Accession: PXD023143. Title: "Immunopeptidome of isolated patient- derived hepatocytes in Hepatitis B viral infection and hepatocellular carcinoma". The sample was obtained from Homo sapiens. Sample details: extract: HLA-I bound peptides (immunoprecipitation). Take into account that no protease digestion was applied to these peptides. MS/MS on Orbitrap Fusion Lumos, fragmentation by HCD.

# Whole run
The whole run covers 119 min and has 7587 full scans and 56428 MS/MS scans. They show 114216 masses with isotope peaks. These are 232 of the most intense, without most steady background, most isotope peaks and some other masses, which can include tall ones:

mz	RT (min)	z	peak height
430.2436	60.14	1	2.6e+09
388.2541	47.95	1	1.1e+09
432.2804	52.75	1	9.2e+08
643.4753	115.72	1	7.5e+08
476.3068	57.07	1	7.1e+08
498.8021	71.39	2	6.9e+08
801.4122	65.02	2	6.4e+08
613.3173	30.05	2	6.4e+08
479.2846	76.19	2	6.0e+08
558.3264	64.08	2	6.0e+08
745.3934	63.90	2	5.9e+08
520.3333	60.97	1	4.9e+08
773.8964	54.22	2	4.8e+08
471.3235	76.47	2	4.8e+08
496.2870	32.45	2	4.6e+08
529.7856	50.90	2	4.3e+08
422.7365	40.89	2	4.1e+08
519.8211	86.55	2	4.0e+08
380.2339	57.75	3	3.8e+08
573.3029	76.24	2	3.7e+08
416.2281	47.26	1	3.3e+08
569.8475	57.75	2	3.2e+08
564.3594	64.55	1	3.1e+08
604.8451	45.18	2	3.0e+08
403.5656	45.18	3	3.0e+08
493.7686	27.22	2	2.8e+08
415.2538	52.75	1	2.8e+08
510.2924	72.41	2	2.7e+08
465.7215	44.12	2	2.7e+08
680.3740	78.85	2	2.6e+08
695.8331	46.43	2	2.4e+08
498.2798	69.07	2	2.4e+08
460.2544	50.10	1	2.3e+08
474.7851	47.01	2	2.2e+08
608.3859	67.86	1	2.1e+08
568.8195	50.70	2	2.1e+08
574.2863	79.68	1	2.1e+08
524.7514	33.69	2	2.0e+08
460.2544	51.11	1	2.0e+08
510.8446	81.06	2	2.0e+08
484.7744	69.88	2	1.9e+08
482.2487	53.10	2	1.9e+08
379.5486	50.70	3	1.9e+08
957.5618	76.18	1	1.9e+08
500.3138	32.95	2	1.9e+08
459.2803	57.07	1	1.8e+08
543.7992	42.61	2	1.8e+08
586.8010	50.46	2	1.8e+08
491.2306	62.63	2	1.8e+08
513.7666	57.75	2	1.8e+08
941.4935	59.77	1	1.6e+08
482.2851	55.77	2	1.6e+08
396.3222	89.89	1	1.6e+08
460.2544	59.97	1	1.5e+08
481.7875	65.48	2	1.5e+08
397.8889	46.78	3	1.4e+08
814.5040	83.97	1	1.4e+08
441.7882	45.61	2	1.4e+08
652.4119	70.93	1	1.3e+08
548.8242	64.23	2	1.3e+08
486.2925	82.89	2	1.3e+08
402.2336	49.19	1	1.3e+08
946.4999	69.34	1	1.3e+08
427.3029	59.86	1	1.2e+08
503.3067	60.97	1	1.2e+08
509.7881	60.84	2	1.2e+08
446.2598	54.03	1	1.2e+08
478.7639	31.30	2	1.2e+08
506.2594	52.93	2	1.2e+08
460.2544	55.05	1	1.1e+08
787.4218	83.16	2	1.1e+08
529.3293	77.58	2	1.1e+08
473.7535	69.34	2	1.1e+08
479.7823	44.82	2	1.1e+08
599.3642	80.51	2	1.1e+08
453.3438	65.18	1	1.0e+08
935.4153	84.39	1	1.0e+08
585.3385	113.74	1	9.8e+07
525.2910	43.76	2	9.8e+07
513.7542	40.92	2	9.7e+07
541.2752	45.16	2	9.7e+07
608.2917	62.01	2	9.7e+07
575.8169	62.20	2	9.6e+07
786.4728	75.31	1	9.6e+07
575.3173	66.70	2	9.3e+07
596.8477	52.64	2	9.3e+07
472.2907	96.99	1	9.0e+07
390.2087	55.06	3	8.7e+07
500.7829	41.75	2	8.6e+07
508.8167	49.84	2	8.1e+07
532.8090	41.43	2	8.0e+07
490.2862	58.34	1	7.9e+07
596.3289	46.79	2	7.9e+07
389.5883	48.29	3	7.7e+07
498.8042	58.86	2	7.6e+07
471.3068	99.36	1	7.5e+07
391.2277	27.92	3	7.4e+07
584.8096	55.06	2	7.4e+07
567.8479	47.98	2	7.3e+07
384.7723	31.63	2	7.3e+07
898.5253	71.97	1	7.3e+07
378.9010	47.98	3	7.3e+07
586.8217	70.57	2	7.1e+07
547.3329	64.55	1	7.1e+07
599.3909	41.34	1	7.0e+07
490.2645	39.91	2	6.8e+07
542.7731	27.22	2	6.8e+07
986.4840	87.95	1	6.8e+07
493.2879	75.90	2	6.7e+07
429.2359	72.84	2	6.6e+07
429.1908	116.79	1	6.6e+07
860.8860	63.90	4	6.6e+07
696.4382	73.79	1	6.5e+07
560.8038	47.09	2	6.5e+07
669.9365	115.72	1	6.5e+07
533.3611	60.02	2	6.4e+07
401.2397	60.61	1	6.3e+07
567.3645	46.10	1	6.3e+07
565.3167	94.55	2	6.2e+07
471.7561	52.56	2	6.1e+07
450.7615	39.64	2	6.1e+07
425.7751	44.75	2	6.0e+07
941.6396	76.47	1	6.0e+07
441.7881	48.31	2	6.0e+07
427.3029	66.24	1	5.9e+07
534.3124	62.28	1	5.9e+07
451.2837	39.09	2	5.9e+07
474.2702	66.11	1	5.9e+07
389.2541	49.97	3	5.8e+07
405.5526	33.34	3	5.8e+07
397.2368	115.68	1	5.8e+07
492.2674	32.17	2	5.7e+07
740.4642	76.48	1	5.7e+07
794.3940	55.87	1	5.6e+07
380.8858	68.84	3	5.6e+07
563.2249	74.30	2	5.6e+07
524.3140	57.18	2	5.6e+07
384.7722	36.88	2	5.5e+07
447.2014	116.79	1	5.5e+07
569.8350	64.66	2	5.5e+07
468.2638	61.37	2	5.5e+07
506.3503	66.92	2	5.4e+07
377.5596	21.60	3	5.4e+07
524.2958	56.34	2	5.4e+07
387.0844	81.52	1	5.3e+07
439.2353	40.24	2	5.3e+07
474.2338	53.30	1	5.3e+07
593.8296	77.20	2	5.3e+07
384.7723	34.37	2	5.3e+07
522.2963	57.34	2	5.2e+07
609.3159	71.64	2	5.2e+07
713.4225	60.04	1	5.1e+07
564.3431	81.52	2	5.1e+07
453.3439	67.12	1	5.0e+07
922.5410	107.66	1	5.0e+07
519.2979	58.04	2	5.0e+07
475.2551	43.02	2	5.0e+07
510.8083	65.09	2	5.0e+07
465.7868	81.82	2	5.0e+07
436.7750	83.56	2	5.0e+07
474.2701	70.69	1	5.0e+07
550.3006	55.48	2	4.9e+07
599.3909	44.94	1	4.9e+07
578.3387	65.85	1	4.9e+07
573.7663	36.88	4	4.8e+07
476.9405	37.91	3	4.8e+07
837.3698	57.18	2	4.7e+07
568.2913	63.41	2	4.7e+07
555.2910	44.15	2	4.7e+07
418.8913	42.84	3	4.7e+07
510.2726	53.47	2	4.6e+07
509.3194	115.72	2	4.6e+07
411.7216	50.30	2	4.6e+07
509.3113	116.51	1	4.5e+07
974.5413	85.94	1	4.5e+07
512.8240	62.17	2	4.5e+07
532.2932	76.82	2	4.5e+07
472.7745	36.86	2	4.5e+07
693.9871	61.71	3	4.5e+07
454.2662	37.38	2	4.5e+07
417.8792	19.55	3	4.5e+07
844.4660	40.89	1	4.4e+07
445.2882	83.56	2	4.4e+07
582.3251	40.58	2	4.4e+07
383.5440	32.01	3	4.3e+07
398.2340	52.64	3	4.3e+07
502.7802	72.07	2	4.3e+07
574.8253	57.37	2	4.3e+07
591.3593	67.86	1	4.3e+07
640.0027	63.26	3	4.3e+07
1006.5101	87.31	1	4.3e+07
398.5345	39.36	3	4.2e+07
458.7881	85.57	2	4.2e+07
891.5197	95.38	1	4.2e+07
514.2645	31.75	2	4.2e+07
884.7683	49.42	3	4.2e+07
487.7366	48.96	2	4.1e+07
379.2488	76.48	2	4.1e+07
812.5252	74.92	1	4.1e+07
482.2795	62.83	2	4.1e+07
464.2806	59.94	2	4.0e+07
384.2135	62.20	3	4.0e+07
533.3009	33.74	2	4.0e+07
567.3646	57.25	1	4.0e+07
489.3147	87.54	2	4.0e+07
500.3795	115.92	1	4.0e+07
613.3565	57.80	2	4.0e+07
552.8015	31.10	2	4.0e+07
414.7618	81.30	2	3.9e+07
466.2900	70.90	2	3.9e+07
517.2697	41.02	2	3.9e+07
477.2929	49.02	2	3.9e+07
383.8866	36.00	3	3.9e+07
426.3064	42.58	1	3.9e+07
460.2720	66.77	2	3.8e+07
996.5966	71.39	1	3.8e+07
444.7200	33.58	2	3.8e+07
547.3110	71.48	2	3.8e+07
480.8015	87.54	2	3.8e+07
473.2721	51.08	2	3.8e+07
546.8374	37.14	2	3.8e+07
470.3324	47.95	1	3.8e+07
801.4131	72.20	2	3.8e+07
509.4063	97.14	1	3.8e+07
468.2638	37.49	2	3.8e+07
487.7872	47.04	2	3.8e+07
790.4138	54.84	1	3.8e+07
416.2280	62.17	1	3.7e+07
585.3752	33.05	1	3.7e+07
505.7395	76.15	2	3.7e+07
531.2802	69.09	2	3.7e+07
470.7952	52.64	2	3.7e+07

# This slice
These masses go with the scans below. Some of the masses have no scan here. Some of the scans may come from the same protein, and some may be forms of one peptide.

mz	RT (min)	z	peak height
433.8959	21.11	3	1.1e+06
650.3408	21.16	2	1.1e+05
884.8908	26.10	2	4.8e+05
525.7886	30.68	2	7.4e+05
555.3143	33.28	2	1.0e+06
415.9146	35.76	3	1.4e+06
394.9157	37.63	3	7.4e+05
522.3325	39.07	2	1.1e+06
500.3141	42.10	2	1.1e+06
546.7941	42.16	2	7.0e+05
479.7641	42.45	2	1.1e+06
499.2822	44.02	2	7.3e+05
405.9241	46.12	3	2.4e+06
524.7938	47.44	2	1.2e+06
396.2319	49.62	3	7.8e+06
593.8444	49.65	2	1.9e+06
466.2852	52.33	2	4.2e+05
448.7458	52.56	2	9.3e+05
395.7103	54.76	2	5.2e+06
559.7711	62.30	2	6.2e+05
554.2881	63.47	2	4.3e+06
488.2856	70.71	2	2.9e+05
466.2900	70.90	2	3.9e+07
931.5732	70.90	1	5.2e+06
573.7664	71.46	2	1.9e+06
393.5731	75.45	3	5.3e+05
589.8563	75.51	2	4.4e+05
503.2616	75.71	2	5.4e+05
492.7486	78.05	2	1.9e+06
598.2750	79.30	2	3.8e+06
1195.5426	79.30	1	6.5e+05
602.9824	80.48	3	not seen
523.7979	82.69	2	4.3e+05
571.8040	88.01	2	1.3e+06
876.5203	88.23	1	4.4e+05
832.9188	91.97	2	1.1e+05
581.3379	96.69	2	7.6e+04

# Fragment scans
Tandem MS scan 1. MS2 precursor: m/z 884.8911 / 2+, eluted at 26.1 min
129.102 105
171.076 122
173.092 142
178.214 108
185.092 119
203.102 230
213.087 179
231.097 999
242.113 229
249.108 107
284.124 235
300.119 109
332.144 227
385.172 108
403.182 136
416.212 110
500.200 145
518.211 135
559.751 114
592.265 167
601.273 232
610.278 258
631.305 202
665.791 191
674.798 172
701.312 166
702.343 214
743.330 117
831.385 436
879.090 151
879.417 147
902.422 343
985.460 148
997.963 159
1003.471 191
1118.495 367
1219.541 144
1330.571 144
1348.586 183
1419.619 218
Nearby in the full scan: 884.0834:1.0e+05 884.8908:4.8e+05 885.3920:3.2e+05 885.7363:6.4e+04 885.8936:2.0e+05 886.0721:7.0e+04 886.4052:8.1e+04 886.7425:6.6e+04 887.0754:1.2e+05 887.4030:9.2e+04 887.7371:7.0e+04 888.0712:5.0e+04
Peak identities: 249.11 [y2 +ET], 631.31 [b6], 702.34 [b7 +A], 831.39 [b8 +E], 902.42 [b9 +A], 1003.47 [b10 +T], 1118.50 [b11 +D], 559.75 [b11(2+)], 1219.54 [b12 +T], 610.28 [b12(2+)], 1348.59 [b13 +E], 674.80 [b13(2+)], 1419.62 [b14 +A], 231.10 [y2-H2O], 332.14 [y3-H2O], 403.18 [y4-H2O], 985.46 [b10-H2O], 601.27 [b12-H2O(2+)], 1330.57 [b13-H2O], 665.79 [b13-H2O(2+)], 701.31 [b14-H2O(2+)], 173.09 [int. AT], 416.21 [int. KTDA]
Candidate peptides:
1. ASQKTDAEATDTEATET | almost certain

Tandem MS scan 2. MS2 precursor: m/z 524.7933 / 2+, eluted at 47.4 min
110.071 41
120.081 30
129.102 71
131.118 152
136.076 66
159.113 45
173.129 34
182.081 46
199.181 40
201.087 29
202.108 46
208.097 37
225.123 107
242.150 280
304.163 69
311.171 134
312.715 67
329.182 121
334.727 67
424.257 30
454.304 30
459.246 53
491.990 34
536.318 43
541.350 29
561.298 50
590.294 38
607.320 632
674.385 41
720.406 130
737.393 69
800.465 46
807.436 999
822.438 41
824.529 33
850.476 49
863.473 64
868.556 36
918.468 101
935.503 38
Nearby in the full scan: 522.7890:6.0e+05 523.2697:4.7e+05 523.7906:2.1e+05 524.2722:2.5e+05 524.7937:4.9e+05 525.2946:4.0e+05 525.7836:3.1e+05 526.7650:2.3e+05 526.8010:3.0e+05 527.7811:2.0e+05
Peak identities: 182.08 [y1 +Y], 607.32 [y5], 304.16 [y5(2+)], 720.41 [y6 +L], 807.44 [y7 +S], 935.50 [y8 +Q], 242.15 [b2 +LQ], 329.18 [b3 +S], 590.29 [y5-NH3], 918.47 [y8-NH3], 459.25 [y8-H2O(2+)], 225.12 [b2-NH3], 311.17 [b3-H2O], 424.26 [b4-H2O], 850.48 [b8-NH3], 136.08 [Y immonium]
Candidate peptides:
1. LQSLPTRAY | almost certain

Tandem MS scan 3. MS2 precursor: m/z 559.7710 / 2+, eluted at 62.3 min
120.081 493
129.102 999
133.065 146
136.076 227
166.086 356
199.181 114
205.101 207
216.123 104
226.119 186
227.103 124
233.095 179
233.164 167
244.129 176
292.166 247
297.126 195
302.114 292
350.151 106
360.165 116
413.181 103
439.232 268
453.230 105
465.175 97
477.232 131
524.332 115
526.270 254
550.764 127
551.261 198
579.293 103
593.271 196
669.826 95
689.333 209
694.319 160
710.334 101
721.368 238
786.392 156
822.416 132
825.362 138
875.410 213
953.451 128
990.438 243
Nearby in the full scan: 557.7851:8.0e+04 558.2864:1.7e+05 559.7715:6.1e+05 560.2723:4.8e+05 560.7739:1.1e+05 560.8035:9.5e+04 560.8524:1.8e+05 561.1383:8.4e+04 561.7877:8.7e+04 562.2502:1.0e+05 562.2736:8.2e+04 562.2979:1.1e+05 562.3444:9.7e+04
Peak identities: 166.09 [y1 +F], 297.13 [y2 +M], 526.27 [y4 +KT], 689.33 [y5 +Y], 875.41 [y6 +W], 990.44 [y7 +D], 244.13 [b2 +KD], 593.27 [b4 +WY], 721.37 [b5 +K], 822.42 [b6 +T], 953.45 [b7 +M], 477.23 [b7(2+)], 226.12 [b2-H2O], 227.10 [b2-NH3], 413.18 [b3-NH3], 550.76 [parent-H2O(2+)], 551.26 [parent-NH3(2+)], 205.10 [int. TM-CO], 233.10 [int. TM], 292.17 [int. YK], 302.11 [int. DW], 350.15 [int. WY], 465.18 [int. DWY], 579.29 [int. WYKT], 120.08 [F immonium], 136.08 [Y immonium]
Candidate peptides:
1. KDWYKTMF | almost certain

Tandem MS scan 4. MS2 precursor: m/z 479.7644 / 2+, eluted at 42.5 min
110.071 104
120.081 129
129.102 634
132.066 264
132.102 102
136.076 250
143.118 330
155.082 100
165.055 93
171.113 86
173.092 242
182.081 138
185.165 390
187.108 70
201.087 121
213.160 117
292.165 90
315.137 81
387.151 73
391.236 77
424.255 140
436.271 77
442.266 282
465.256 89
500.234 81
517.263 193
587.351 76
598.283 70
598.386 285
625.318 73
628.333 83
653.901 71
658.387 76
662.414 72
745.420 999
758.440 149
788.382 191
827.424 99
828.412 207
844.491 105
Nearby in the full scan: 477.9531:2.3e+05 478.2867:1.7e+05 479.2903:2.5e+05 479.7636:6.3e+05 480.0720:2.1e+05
Peak identities: 132.10 [y1 +L], 517.26 [y5], 758.44 [y7 +KL], 201.09 [b2 +AE], 442.27 [b4 +KL], 827.42 [b8], 500.23 [y5-NH3], 424.26 [b4-H2O], 173.09 [a2]
Candidate peptides:
1. AEKLPSSNL | highly likely

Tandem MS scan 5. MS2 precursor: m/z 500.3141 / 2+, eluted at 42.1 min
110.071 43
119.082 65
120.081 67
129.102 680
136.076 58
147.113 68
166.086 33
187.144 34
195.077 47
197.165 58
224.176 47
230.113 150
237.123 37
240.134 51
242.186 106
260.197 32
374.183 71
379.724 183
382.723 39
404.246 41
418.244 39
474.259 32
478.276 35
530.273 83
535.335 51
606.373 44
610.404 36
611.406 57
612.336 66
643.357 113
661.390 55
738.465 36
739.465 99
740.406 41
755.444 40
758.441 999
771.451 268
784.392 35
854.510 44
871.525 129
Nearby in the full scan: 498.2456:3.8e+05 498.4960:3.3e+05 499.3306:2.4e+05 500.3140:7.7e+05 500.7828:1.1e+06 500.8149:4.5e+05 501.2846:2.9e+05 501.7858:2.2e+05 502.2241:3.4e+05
Peak identities: 147.11 [y1 +K], 260.20 [y2 +L], 661.39 [y6], 758.44 [y7 +P], 379.72 [y7(2+)], 871.53 [y8 +L], 242.19 [b2 +KL], 129.10 [y1-H2O], 224.18 [b2-H2O], 612.34 [int. PSSNLL]
Candidate peptides:
1. KLPSSNLLK | highly likely
2. KLPSGVSAKL | less likely
Likely co-fragmented peptide: TQKIGVHAF/2 at m/z 500.78, with 166.09 [y1], 230.11 [b2], 237.12 [y2], 374.18 [y3], 530.27 [y5], 643.36 [y6], 771.45 [y7]

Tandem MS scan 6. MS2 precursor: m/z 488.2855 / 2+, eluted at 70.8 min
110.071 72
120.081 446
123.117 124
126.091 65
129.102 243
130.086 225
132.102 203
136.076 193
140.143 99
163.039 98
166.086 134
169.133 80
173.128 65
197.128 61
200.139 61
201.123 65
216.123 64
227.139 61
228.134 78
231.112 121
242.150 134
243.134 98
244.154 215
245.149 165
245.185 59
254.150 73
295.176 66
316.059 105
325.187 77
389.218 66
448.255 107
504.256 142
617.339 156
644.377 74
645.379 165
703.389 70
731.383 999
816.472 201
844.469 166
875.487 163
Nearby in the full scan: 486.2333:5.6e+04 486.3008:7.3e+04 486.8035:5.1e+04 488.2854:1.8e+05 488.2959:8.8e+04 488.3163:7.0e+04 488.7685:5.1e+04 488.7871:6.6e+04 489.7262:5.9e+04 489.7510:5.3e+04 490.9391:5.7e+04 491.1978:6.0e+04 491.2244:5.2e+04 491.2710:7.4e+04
Peak identities: 132.10 [y1 +L], 245.19 [y2 +I], 617.34 [b6], 731.38 [b7 +N], 844.47 [b8 +I], 197.13 [b2-H2O], 703.39 [a7], 816.47 [a8], 325.19 [int. PNI], 110.07 [H immonium]
Candidate peptides:
1. TLAHPPNIL | more likely than not

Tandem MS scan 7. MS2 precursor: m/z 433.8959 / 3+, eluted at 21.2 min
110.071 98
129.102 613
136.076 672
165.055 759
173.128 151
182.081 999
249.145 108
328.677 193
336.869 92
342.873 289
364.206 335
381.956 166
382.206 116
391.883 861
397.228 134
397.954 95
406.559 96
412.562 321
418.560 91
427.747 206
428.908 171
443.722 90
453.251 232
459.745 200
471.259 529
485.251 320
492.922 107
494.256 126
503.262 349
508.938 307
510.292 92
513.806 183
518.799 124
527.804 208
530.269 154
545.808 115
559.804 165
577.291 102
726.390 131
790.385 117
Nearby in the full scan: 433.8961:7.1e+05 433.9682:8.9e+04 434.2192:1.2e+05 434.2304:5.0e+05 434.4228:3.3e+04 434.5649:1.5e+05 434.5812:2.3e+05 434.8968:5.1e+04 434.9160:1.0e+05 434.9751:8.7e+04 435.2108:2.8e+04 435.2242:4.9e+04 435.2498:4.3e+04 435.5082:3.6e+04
Peak identities: 182.08 [y1 +Y], 510.29 [y4 +KSI], 790.39 [b6], 459.75 [b7(2+) +K], 503.26 [b8(2+) +S], 559.80 [b9(2+) +I], 726.39 [b6-CH4SO], 494.26 [b8-H2O(2+)], 412.56 [parent-CH4SO(3+)], 136.08 [Y immonium]
Candidate peptides:
1. RM(ox)KETQKSIY | highly likely

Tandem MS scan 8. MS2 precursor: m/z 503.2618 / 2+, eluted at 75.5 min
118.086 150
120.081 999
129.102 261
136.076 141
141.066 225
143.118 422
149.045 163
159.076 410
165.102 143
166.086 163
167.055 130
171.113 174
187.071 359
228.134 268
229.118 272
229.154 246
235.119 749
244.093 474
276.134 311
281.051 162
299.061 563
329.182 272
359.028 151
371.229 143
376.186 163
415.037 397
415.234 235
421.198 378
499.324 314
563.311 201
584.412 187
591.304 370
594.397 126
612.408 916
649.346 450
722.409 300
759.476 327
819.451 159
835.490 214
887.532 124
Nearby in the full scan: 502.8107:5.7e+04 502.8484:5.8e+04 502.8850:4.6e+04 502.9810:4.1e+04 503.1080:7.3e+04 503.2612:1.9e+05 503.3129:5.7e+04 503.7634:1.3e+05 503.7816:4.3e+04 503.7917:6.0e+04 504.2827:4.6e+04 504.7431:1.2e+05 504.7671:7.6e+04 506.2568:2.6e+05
Peak identities: 229.15 [y2 +PL], 415.23 [y3 +W], 649.35 [y5 +PH], 819.45 [y7 +GL], 187.07 [b2 +GE], 244.09 [b3 +G], 159.08 [a2]
Candidate peptides:
1. GEGLPHWPL | almost certain
Likely co-fragmented peptide: KIGSIIFQV/2 at m/z 502.81, with 118.09 [y1], 499.32 [b5], 612.41 [b6], 759.48 [b7], 887.53 [b8]

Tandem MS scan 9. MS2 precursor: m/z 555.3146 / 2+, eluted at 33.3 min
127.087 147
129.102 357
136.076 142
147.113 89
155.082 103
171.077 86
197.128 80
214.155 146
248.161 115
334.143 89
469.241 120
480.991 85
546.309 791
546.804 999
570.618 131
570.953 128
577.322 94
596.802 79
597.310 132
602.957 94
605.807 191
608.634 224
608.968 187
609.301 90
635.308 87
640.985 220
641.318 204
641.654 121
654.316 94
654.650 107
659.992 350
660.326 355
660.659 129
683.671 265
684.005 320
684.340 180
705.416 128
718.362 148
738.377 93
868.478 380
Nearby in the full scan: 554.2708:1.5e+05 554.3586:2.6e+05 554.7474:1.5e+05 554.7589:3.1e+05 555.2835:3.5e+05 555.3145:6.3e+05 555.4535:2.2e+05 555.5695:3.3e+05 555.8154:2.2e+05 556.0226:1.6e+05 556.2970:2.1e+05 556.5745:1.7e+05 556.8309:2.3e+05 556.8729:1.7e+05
Peak identities: 147.11 [y1 +K], 248.16 [y2 +T], 577.32 [y5 +ESL], 705.42 [y6 +K], 868.48 [y7 +Y], 129.10 [y1-H2O], 214.16 [a2], 546.31 [parent-H2O(2+)], 546.80 [parent-NH3(2+)], 136.08 [Y immonium]
Candidate peptides:
1. QLYKESLTK | almost certain

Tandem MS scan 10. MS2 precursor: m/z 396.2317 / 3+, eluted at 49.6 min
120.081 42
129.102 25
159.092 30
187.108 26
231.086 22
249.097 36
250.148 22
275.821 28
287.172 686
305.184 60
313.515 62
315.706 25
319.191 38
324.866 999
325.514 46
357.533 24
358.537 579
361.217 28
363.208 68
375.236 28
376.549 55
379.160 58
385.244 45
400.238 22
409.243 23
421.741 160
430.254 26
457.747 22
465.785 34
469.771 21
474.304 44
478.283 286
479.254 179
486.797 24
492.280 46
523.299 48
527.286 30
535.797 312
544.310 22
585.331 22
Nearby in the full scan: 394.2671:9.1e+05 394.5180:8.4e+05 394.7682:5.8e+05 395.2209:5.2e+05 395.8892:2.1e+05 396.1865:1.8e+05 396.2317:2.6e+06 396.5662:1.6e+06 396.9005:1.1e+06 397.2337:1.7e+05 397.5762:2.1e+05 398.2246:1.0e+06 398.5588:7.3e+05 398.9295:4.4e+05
Peak identities: 375.24 [y3 +SRL], 474.30 [y4 +V], 315.71 [y5(2+) +R], 486.80 [y7(2+) +WR], 324.87 [y7(3+)], 544.31 [y8(2+) +D], 363.21 [y8(3+)], 385.24 [y6-NH3(2+)], 478.28 [y7-NH3(2+)], 535.80 [y8-NH3(2+)], 187.11 [a2], 159.09 [W immonium]
Candidate peptides:
1. VDWRRVSRL | almost certain

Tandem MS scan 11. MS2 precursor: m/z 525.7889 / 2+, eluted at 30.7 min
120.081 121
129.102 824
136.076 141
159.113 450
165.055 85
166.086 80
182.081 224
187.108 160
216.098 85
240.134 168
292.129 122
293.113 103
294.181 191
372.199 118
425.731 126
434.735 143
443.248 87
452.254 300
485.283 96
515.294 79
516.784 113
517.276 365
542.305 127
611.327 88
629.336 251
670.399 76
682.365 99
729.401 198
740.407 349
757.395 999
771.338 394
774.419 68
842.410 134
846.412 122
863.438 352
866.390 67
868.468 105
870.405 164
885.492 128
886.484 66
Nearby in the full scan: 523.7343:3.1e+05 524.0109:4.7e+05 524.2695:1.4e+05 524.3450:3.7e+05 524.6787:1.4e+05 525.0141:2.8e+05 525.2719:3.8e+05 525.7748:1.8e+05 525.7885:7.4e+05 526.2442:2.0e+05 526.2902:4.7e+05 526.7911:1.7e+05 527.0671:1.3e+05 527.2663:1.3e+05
Peak identities: 166.09 [y1 +F], 294.18 [y2 +K], 216.10 [b2 +SQ], 372.20 [b3 +R], 485.28 [b4 +L], 542.31 [b5 +G], 629.34 [b6 +S], 757.40 [b7 +Q], 885.49 [b8 +K], 443.25 [b8(2+)], 611.33 [b6-H2O], 868.47 [b8-NH3], 434.74 [b8-NH3(2+)], 729.40 [a7], 516.78 [parent-H2O(2+)], 517.28 [parent-NH3(2+)], 120.08 [F immonium]
Candidate peptides:
1. SQRLGSQKF | almost certain

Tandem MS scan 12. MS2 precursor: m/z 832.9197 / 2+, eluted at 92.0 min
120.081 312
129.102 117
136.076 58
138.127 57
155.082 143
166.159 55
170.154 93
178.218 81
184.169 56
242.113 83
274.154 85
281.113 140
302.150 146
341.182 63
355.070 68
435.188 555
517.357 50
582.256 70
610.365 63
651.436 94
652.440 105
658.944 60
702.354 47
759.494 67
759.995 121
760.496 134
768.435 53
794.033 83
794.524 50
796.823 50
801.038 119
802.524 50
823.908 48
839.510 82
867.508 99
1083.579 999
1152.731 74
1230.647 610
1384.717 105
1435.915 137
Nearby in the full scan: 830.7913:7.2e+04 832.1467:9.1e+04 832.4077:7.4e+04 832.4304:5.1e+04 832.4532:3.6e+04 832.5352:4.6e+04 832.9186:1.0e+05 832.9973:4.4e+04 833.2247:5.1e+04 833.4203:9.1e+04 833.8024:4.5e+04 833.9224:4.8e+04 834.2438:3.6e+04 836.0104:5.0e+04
Peak identities: 281.11 [y2 +FD], 435.19 [y4 +PG], 582.26 [y5 +F], 242.11 [b2 +(ac)-AQ], 341.18 [b3 +V], 610.37 [b5 +LR], 768.44 [b7 +GT], 867.51 [b8 +V], 1083.58 [b10 +TD], 1230.65 [b11 +F], 1384.72 [b13 +PG], 839.51 [a8], 823.91 [parent-H2O(2+)], 155.08 [int. PG], 302.15 [int. FPG], 120.08 [F immonium]
Candidate peptides:
1. (ac)-AQVLRGTVTDFPGFD | almost certain

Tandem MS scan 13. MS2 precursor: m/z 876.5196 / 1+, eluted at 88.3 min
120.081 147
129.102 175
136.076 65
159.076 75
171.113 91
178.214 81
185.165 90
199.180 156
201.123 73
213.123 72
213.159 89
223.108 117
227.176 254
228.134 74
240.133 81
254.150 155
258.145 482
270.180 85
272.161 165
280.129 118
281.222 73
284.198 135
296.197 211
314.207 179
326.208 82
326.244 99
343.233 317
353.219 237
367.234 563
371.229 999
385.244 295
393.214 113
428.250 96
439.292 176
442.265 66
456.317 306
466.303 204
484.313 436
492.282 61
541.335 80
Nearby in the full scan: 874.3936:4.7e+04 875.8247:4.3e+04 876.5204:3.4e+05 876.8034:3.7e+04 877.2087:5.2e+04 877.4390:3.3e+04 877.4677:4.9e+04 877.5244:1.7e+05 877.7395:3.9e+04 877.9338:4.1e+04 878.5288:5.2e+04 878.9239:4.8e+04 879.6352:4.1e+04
Peak identities: 223.11 [y2 +GF], 280.13 [y3 +G], 393.21 [y4 +L], 492.28 [y5 +V], 227.18 [b2 +IL], 314.21 [b3 +S], 385.24 [b4 +A], 484.31 [b5 +V], 367.23 [b4-H2O], 466.30 [b5-H2O], 199.18 [a2], 456.32 [a5], 228.13 [int. LGG], 240.13 [int. SAV-H2O], 254.15 [int. LSA-H2O], 258.15 [int. SAV], 270.18 [int. VLG], 272.16 [int. LSA], 284.20 [int. AVL], 371.23 [int. LSAV], 120.08 [F immonium]
Candidate peptides:
1. ILSAVLGGF | almost certain

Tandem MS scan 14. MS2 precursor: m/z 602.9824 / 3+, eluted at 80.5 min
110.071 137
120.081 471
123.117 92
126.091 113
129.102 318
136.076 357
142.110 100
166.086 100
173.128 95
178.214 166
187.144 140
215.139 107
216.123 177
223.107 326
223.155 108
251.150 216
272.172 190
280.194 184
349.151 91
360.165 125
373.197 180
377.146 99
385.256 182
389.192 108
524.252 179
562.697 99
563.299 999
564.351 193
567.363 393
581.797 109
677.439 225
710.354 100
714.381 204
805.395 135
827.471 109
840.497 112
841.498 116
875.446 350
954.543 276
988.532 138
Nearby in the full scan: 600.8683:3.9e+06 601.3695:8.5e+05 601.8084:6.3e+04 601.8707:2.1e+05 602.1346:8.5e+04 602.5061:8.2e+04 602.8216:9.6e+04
Peak identities: nothing assigned
Candidate peptides: no confident match

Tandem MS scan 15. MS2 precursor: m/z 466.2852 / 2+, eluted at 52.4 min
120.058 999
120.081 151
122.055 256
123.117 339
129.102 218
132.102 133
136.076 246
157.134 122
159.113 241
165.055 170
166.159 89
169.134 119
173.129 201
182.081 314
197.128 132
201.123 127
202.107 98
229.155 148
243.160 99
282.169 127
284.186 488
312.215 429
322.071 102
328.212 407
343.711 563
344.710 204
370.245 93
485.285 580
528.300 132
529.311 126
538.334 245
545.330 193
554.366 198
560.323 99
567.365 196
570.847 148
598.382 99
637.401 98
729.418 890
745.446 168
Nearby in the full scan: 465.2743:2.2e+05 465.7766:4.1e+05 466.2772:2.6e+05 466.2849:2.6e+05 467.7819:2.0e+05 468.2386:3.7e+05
Peak identities: 182.08 [y1 +Y], 554.37 [b6], 157.13 [a2], 136.08 [Y immonium]
Candidate peptides:
1. IAKAGIPVY | about even
2. ALKGAVPLY | less likely

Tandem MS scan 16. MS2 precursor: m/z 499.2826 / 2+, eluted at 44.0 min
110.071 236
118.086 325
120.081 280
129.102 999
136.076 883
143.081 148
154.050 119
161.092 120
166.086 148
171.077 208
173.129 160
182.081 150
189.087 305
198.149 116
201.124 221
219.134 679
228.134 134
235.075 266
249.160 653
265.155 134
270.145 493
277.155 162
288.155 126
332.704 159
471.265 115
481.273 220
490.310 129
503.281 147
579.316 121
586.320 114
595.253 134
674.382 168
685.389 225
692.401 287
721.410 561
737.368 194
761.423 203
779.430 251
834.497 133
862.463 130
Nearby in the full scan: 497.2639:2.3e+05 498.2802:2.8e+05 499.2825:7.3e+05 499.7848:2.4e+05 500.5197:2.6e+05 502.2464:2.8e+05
Peak identities: 118.09 [y1 +V], 219.13 [y2 +T], 721.41 [y7], 834.50 [y8 +L], 277.16 [b2 +YL], 579.32 [b5 +KSS], 692.40 [b6 +I], 779.43 [b7 +S], 201.12 [y2-H2O], 288.16 [y3-H2O], 674.38 [b6-H2O], 761.42 [b7-H2O], 862.46 [b8-H2O], 249.16 [a2], 161.09 [int. ST-CO], 171.08 [int. ST-H2O], 189.09 [int. ST], 136.08 [Y immonium]
Candidate peptides:
1. YLKSSISTV | almost certain

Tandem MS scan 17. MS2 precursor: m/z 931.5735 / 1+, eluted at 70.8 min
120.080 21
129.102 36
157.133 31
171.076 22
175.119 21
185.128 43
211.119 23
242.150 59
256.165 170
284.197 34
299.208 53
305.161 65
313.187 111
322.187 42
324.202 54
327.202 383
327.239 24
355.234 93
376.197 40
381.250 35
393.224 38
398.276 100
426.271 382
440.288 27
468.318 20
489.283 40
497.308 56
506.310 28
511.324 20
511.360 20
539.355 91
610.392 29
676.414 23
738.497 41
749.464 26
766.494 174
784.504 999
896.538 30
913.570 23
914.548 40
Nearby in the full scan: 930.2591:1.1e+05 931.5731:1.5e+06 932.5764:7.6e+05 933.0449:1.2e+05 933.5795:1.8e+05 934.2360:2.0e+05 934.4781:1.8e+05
Peak identities: 322.19 [y2 +RF], 393.22 [y3 +A], 506.31 [y4 +I], 676.41 [y6 +AV], 185.13 [b2 +AI], 256.17 [b3 +A], 327.20 [b4 +A], 426.27 [b5 +V], 539.36 [b6 +I], 610.39 [b7 +A], 766.49 [b8 +R], 489.28 [y4-NH3], 749.46 [b8-NH3], 157.13 [a2], 299.21 [a4], 398.28 [a5], 511.36 [a6], 738.50 [a8], 914.55 [parent-NH3], 242.15 [int. AAV], 284.20 [int. AVI], 355.23 [int. IAAV], 120.08 [F immonium]
Candidate peptides:
1. AIAAVIARF | almost certain

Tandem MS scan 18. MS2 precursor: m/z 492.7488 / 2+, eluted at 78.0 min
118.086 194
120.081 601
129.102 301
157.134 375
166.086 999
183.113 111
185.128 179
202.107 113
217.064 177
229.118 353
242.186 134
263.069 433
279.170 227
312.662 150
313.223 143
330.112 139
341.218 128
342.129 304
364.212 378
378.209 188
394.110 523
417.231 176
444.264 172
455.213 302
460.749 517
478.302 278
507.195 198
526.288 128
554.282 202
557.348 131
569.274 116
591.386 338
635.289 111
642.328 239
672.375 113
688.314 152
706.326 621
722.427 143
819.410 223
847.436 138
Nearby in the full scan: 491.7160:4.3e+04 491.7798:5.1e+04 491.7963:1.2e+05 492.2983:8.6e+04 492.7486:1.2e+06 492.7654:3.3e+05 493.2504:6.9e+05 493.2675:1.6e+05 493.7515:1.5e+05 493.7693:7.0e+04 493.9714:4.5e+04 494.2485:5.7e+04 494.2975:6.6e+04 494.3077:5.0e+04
Peak identities: 166.09 [y1 +F], 279.17 [y2 +L], 478.30 [y4 +KA], 591.39 [y5 +L], 722.43 [y6 +M], 263.07 [b2 +M(ox)D], 394.11 [b3 +M], 507.20 [b4 +L], 635.29 [b5 +K], 706.33 [b6 +A], 819.41 [b7 +L], 330.11 [b3-CH4SO], 642.33 [b6-CH4SO], 688.31 [b6-H2O], 460.75 [parent-CH4SO(2+)], 157.13 [int. AL-CO], 185.13 [int. AL], 242.19 [int. LK], 313.22 [int. LKA], 444.26 [int. MLKA], 120.08 [F immonium]
Candidate peptides:
1. M(ox)DMLKALF | almost certain

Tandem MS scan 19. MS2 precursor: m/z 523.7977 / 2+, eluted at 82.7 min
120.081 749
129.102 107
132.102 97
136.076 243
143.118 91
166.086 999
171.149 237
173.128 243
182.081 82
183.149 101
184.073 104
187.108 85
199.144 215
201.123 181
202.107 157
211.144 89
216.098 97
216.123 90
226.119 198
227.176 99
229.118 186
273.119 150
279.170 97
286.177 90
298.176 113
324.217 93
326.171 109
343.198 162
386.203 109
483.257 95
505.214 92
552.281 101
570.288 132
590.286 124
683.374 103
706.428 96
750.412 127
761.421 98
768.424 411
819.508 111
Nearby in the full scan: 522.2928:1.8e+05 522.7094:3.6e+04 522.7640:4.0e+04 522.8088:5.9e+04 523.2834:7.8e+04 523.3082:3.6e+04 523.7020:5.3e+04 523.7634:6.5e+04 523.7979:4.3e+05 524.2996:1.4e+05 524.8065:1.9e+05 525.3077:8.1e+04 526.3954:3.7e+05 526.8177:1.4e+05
Peak identities: 166.09 [y1 +F], 279.17 [y2 +L], 761.42 [y7], 199.14 [b2 +VV], 286.18 [b3 +S], 768.42 [b8], 750.41 [b8-H2O], 171.15 [a2], 173.13 [int. IS-CO], 183.15 [int. PI-CO], 187.11 [int. VS], 201.12 [int. IS], 211.14 [int. PI], 216.10 [int. SQ], 273.12 [int. SQG], 298.18 [int. SPI], 386.20 [int. ISQG], 483.26 [int. PISQG], 120.08 [F immonium]
Candidate peptides:
1. VVSPISQGLF | highly likely

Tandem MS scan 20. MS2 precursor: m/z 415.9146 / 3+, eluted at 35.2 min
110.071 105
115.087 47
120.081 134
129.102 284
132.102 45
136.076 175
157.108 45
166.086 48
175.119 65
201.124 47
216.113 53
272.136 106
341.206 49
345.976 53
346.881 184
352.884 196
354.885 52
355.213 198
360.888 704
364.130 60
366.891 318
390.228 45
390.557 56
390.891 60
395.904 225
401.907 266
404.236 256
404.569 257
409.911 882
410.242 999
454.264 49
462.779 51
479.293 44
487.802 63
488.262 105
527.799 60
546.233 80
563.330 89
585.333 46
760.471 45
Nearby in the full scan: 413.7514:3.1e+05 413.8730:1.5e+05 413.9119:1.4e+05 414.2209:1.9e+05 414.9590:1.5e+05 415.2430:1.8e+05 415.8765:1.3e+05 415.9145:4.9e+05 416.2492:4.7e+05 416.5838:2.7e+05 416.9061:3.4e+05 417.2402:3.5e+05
Peak identities: 166.09 [y1 +F], 487.80 [y7(2+)], 272.14 [b2 +RD], 462.78 [b7(2+)], 479.29 [y7-NH3(2+)], 454.26 [b7-NH3(2+)], 409.91 [parent-H2O(3+)], 410.24 [parent-NH3(3+)], 120.08 [F immonium]
Candidate peptides:
1. RDRLRINRF | highly likely

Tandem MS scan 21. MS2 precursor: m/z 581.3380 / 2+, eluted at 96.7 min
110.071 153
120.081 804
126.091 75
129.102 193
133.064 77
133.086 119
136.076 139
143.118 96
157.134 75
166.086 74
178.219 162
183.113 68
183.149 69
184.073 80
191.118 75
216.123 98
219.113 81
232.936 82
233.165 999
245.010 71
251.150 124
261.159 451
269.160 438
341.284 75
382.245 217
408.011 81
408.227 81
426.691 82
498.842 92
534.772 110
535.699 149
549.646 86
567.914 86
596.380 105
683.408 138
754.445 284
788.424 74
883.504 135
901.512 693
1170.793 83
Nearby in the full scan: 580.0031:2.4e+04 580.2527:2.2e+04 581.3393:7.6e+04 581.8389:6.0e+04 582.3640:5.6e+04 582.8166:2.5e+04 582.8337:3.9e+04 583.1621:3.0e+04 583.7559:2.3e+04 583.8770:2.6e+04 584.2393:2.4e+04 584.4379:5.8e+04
Peak identities: 269.16 [y2 +HL], 382.25 [y3 +L], 596.38 [y5 +TI], 683.41 [y6 +S], 754.45 [y7 +A], 901.51 [y8 +F], 261.16 [b2 +FL], 408.23 [b3 +F], 251.15 [y2-H2O], 883.50 [y8-H2O], 233.17 [a2], 191.12 [int. FA-CO], 219.11 [int. FA], 110.07 [H immonium], 120.08 [F immonium]
Candidate peptides:
1. FLFASTILHL | almost certain

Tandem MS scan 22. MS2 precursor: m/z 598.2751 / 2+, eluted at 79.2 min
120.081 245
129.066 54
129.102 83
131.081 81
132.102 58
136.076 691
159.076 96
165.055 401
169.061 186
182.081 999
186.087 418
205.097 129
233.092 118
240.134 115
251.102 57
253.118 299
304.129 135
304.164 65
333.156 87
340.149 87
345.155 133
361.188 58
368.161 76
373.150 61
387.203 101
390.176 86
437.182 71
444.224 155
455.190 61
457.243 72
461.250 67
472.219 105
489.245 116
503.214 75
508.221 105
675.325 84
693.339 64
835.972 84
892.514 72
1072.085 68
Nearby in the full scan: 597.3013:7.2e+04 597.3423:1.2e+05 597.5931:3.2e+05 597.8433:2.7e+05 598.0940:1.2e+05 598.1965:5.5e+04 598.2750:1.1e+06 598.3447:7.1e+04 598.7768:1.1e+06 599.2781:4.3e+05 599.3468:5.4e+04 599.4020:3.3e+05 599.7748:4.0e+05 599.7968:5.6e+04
Peak identities: 182.08 [y1 +Y], 253.12 [y2 +A], 340.15 [y3 +S], 503.21 [y4 +Y], 186.09 [b2 +GQ], 333.16 [b3 +F], 390.18 [b4 +G], 489.25 [b5 +V], 693.34 [b7 +GF], 169.06 [b2-NH3], 373.15 [b4-NH3], 472.22 [b5-NH3], 675.33 [b7-H2O], 461.25 [a5], 131.08 [int. SA-CO], 159.08 [int. SA], 205.10 [int. FG], 233.09 [int. YS-H2O], 251.10 [int. YS], 304.16 [int. FGV], 361.19 [int. FGVG], 368.16 [int. GFY], 455.19 [int. GFYS], 120.08 [F immonium], 136.08 [Y immonium]
Candidate peptides:
1. GQFGVGFYSAY | almost certain

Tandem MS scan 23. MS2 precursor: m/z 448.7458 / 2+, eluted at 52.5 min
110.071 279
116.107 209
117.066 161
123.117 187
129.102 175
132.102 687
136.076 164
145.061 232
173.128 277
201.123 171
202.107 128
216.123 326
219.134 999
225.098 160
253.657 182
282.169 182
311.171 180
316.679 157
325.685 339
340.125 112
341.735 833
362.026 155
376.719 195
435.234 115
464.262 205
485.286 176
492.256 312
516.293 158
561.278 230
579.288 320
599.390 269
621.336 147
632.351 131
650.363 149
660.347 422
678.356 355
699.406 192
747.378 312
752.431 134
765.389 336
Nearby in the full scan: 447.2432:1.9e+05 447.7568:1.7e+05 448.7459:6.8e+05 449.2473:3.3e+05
Peak identities: 132.10 [y1 +L], 219.13 [y2 +S], 752.43 [y7], 376.72 [y7(2+)], 145.06 [b2 +SG], 492.26 [b5 +PLH], 579.29 [b6 +S], 678.36 [b7 +V], 765.39 [b8 +S], 201.12 [y2-H2O], 561.28 [b6-H2O], 660.35 [b7-H2O], 747.38 [b8-H2O], 117.07 [a2], 464.26 [a5], 650.36 [a7], 225.10 [int. HS], 435.23 [int. PLHS], 621.34 [int. PLHSVS], 110.07 [H immonium]
Candidate peptides:
1. SGPLHSVSL | almost certain

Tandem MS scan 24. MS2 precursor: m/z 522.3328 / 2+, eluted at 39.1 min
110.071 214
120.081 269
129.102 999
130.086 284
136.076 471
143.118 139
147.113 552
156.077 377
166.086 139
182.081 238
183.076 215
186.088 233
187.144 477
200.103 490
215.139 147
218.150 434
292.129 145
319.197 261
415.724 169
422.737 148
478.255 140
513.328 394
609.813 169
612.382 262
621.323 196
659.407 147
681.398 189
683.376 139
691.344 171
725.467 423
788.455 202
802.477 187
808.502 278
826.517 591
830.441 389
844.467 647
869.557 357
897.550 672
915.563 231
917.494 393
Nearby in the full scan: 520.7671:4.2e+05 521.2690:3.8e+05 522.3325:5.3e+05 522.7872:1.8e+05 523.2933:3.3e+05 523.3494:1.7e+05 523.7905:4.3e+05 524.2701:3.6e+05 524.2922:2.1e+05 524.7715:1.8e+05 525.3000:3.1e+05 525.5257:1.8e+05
Peak identities: 147.11 [y1 +K], 218.15 [y2 +A], 802.48 [y7], 915.56 [y8 +I], 612.38 [b5], 826.52 [b7 +TI], 897.55 [b8 +A], 129.10 [y1-H2O], 130.09 [y1-NH3], 808.50 [b7-H2O], 869.56 [a8], 513.33 [parent-H2O(2+)]
Candidate peptides:
1. KIRVDTIAK | highly likely

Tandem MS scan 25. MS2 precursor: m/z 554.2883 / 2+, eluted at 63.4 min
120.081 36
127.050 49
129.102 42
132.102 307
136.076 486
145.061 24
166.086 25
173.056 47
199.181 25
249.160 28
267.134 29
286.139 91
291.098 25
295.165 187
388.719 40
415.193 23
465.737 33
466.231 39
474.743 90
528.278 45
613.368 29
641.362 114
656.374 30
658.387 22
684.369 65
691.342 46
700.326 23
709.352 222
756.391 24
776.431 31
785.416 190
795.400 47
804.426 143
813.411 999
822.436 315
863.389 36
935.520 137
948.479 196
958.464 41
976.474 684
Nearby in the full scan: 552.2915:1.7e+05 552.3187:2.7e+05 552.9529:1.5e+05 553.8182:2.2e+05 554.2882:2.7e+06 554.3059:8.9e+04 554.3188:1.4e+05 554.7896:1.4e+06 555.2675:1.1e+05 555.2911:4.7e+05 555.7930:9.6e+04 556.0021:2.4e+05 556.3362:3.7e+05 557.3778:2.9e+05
Peak identities: 132.10 [y1 +I], 295.17 [y2 +Y], 709.35 [y5 +REE], 822.44 [y6 +L], 935.52 [y7 +L], 173.06 [b2 +GD], 286.14 [b3 +L], 684.37 [b6 +LRE], 813.41 [b7 +E], 976.47 [b8 +Y], 691.34 [y5-H2O], 804.43 [y6-H2O], 795.40 [b7-H2O], 958.46 [b8-H2O], 145.06 [a2], 656.37 [a6], 785.42 [a7], 948.48 [a8], 415.19 [int. REE], 528.28 [int. LREE], 136.08 [Y immonium]
Candidate peptides:
1. GDLLREEYI | almost certain

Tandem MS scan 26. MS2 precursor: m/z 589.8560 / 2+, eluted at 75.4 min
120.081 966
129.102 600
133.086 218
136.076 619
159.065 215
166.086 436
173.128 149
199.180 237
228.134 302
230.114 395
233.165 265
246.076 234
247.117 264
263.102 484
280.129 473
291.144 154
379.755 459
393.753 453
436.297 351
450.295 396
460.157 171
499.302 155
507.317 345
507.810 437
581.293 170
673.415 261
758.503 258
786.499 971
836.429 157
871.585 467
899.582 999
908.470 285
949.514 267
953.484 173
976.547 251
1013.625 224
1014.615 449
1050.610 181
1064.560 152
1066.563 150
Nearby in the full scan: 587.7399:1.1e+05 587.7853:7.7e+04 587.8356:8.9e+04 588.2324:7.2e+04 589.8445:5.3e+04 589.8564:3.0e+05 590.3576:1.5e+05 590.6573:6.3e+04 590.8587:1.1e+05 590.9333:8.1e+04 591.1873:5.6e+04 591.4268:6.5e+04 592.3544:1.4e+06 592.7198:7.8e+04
Peak identities: 166.09 [y1 +F], 280.13 [y2 +N], 1050.61 [y8], 673.42 [b5], 786.50 [b6 +I], 393.75 [b6(2+)], 899.58 [b7 +I], 450.30 [b7(2+)], 1013.63 [b8 +N], 507.32 [b8(2+)], 263.10 [y2-NH3], 758.50 [a6], 871.59 [a7], 228.13 [int. IN], 120.08 [F immonium]
Candidate peptides:
1. KQRLFIINF | almost certain

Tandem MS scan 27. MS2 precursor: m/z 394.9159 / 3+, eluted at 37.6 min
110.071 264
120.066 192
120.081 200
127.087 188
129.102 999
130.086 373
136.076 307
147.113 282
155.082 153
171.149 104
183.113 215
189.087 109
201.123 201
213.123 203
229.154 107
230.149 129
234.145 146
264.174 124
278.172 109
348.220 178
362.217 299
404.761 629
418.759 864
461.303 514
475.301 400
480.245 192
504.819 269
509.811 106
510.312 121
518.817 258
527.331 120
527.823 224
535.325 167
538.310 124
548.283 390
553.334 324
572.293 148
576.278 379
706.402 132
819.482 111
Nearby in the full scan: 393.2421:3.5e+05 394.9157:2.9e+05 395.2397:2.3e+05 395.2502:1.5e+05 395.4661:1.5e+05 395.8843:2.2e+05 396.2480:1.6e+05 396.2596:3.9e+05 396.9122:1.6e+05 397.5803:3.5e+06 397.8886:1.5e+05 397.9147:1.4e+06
Peak identities: 147.11 [y1 +K], 234.15 [y2 +S], 278.17 [b4(2+)], 362.22 [b6(2+) +PA], 418.76 [b7(2+) +L], 475.30 [b8(2+) +L], 518.82 [b9(2+) +S], 129.10 [y1-H2O], 130.09 [y1-NH3], 127.09 [b2-NH3(2+)], 538.31 [b4-NH3], 706.40 [b6-NH3], 819.48 [b7-NH3], 509.81 [b9-H2O(2+)], 510.31 [b9-H2O(2+) isotope]
Candidate peptides:
1. RIREPALLSK | almost certain

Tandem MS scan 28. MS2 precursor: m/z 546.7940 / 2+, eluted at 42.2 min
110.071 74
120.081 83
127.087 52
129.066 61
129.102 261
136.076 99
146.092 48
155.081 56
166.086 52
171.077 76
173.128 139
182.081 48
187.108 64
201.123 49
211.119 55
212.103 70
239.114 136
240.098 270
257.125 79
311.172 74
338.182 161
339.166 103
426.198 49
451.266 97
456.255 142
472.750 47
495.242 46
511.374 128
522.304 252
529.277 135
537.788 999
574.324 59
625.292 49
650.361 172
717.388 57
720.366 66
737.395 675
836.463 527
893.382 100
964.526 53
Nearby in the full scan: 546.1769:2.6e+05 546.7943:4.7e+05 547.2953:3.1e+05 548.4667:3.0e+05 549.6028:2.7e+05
Peak identities: 182.08 [y1 +Y], 338.18 [y2 +R], 451.27 [y3 +I], 522.30 [y4 +A], 650.36 [y5 +Q], 737.40 [y6 +S], 836.46 [y7 +V], 964.53 [y8 +Q], 257.13 [b2 +QQ], 456.26 [b8(2+)], 720.37 [y6-NH3], 239.11 [b2-H2O], 240.10 [b2-NH3], 339.17 [b3-NH3], 426.20 [b4-NH3], 625.29 [b6-NH3], 537.79 [parent-H2O(2+)], 187.11 [int. VS], 136.08 [Y immonium]
Candidate peptides:
1. QQVSQAIRY | almost certain

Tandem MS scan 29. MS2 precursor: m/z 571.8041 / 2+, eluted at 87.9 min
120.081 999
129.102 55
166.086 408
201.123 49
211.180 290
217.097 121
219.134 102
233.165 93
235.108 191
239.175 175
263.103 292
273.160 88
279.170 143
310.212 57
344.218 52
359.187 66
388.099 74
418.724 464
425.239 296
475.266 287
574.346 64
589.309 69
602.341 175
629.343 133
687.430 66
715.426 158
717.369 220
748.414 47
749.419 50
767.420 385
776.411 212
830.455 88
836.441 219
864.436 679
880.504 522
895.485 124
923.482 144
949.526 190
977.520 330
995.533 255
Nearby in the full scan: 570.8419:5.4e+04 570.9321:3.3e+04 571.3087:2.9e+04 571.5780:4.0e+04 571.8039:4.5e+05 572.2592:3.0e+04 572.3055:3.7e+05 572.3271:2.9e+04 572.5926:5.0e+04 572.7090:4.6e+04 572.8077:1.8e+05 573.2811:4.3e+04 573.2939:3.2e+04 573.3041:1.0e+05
Peak identities: 166.09 [y1 +F], 279.17 [y2 +L], 767.42 [y6], 880.50 [y7 +L], 995.53 [y8 +D], 263.10 [b2 +FD], 589.31 [b5 +LGR], 717.37 [b6 +Q], 359.19 [b6(2+)], 864.44 [b7 +F], 977.52 [b8 +L], 235.11 [a2], 836.44 [a7], 949.53 [a8], 120.08 [F immonium]
Candidate peptides:
1. FDLGRQFLF | almost certain

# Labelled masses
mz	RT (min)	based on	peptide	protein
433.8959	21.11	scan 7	RM(ox)KETQKSIY	HSP90AB1
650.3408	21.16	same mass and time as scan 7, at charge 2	RM(ox)KETQKSIY	HSP90AB1
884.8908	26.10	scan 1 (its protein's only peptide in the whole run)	ASQKTDAEATDTEATET	MRPS16 (rests on one peptide)
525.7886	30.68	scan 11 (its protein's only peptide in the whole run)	SQRLGSQKF	MTX1 (rests on one peptide)
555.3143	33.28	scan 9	QLYKESLTK	MYH10
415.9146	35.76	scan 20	RDRLRINRF	EPB41L3 (or a close relative)
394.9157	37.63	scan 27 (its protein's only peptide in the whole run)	RIREPALLSK	HLTF (rests on one peptide)
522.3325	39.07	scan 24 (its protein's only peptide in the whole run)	KIRVDTIAK	AK9 (rests on one peptide)
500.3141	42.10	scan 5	KLPSSNLLK	STBD1
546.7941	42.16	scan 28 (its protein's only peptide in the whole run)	QQVSQAIRY	VPS18 (rests on one peptide)
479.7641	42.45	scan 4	AEKLPSSNL	STBD1
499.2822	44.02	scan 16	YLKSSISTV	SLCO2B1
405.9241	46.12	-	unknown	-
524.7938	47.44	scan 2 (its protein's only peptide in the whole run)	LQSLPTRAY	DPY30 (rests on one peptide)
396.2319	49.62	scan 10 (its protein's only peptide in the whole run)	VDWRRVSRL	SLA (rests on one peptide)
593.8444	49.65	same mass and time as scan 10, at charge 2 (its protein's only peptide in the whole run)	VDWRRVSRL	SLA (rests on one peptide)
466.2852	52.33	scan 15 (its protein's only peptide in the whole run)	IAKAGIPVY (uncertain)	AHCY, if the peptide is right (rests on one peptide)
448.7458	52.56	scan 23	SGPLHSVSL	AMOTL1
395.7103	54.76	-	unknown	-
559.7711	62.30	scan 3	KDWYKTMF	SORBS1 (or a close relative)
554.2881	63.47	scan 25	GDLLREEYI	CES2
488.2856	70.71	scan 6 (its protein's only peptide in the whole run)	TLAHPPNIL (uncertain)	SPATA16, if the peptide is right (rests on one peptide)
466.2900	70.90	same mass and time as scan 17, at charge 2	AIAAVIARF	IFI27
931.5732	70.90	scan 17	AIAAVIARF	IFI27
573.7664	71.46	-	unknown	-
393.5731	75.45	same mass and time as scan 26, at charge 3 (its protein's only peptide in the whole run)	KQRLFIINF	PGAP2 (rests on one peptide)
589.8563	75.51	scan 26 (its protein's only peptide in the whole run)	KQRLFIINF	PGAP2 (rests on one peptide)
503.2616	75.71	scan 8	GEGLPHWPL	CES2
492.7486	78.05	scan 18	M(ox)DMLKALF	TMEM176A
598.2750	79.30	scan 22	GQFGVGFYSAY	HSP90AB1 (or a close relative)
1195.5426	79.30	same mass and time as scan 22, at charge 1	GQFGVGFYSAY	HSP90AB1 (or a close relative)
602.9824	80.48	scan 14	unknown	-
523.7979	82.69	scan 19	VVSPISQGLF	CES2
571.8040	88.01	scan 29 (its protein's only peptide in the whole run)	FDLGRQFLF	ALG3 (rests on one peptide)
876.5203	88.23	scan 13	ILSAVLGGF	TMEM176A
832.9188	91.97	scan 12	(ac)-AQVLRGTVTDFPGFD	ANXA5
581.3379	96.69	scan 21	FLFASTILHL	DAD1

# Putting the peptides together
- Scans 4 and 5: 2 peptides of Starch-binding domain-containing protein 1 (STBD1, O95210). These scans cover residues 170-180 of its 358 residues.
- Scans 7 and 22: 2 peptides of Heat shock protein HSP 90-beta (HSP90AB1, P08238). These scans cover residues 127-137 and 475-484 of its 724 residues. 1 of the peptides could also come from a close relative.
- Scans 8, 19 and 25: 3 peptides of Cocaine esterase (CES2, O00748). These scans cover residues 238-247, 386-394 and 502-510 of its 559 residues.
- Scans 13 and 18: 2 peptides of Transmembrane protein 176A (TMEM176A, Q96HP8). These scans cover residues 66-74 and 181-188 of its 235 residues.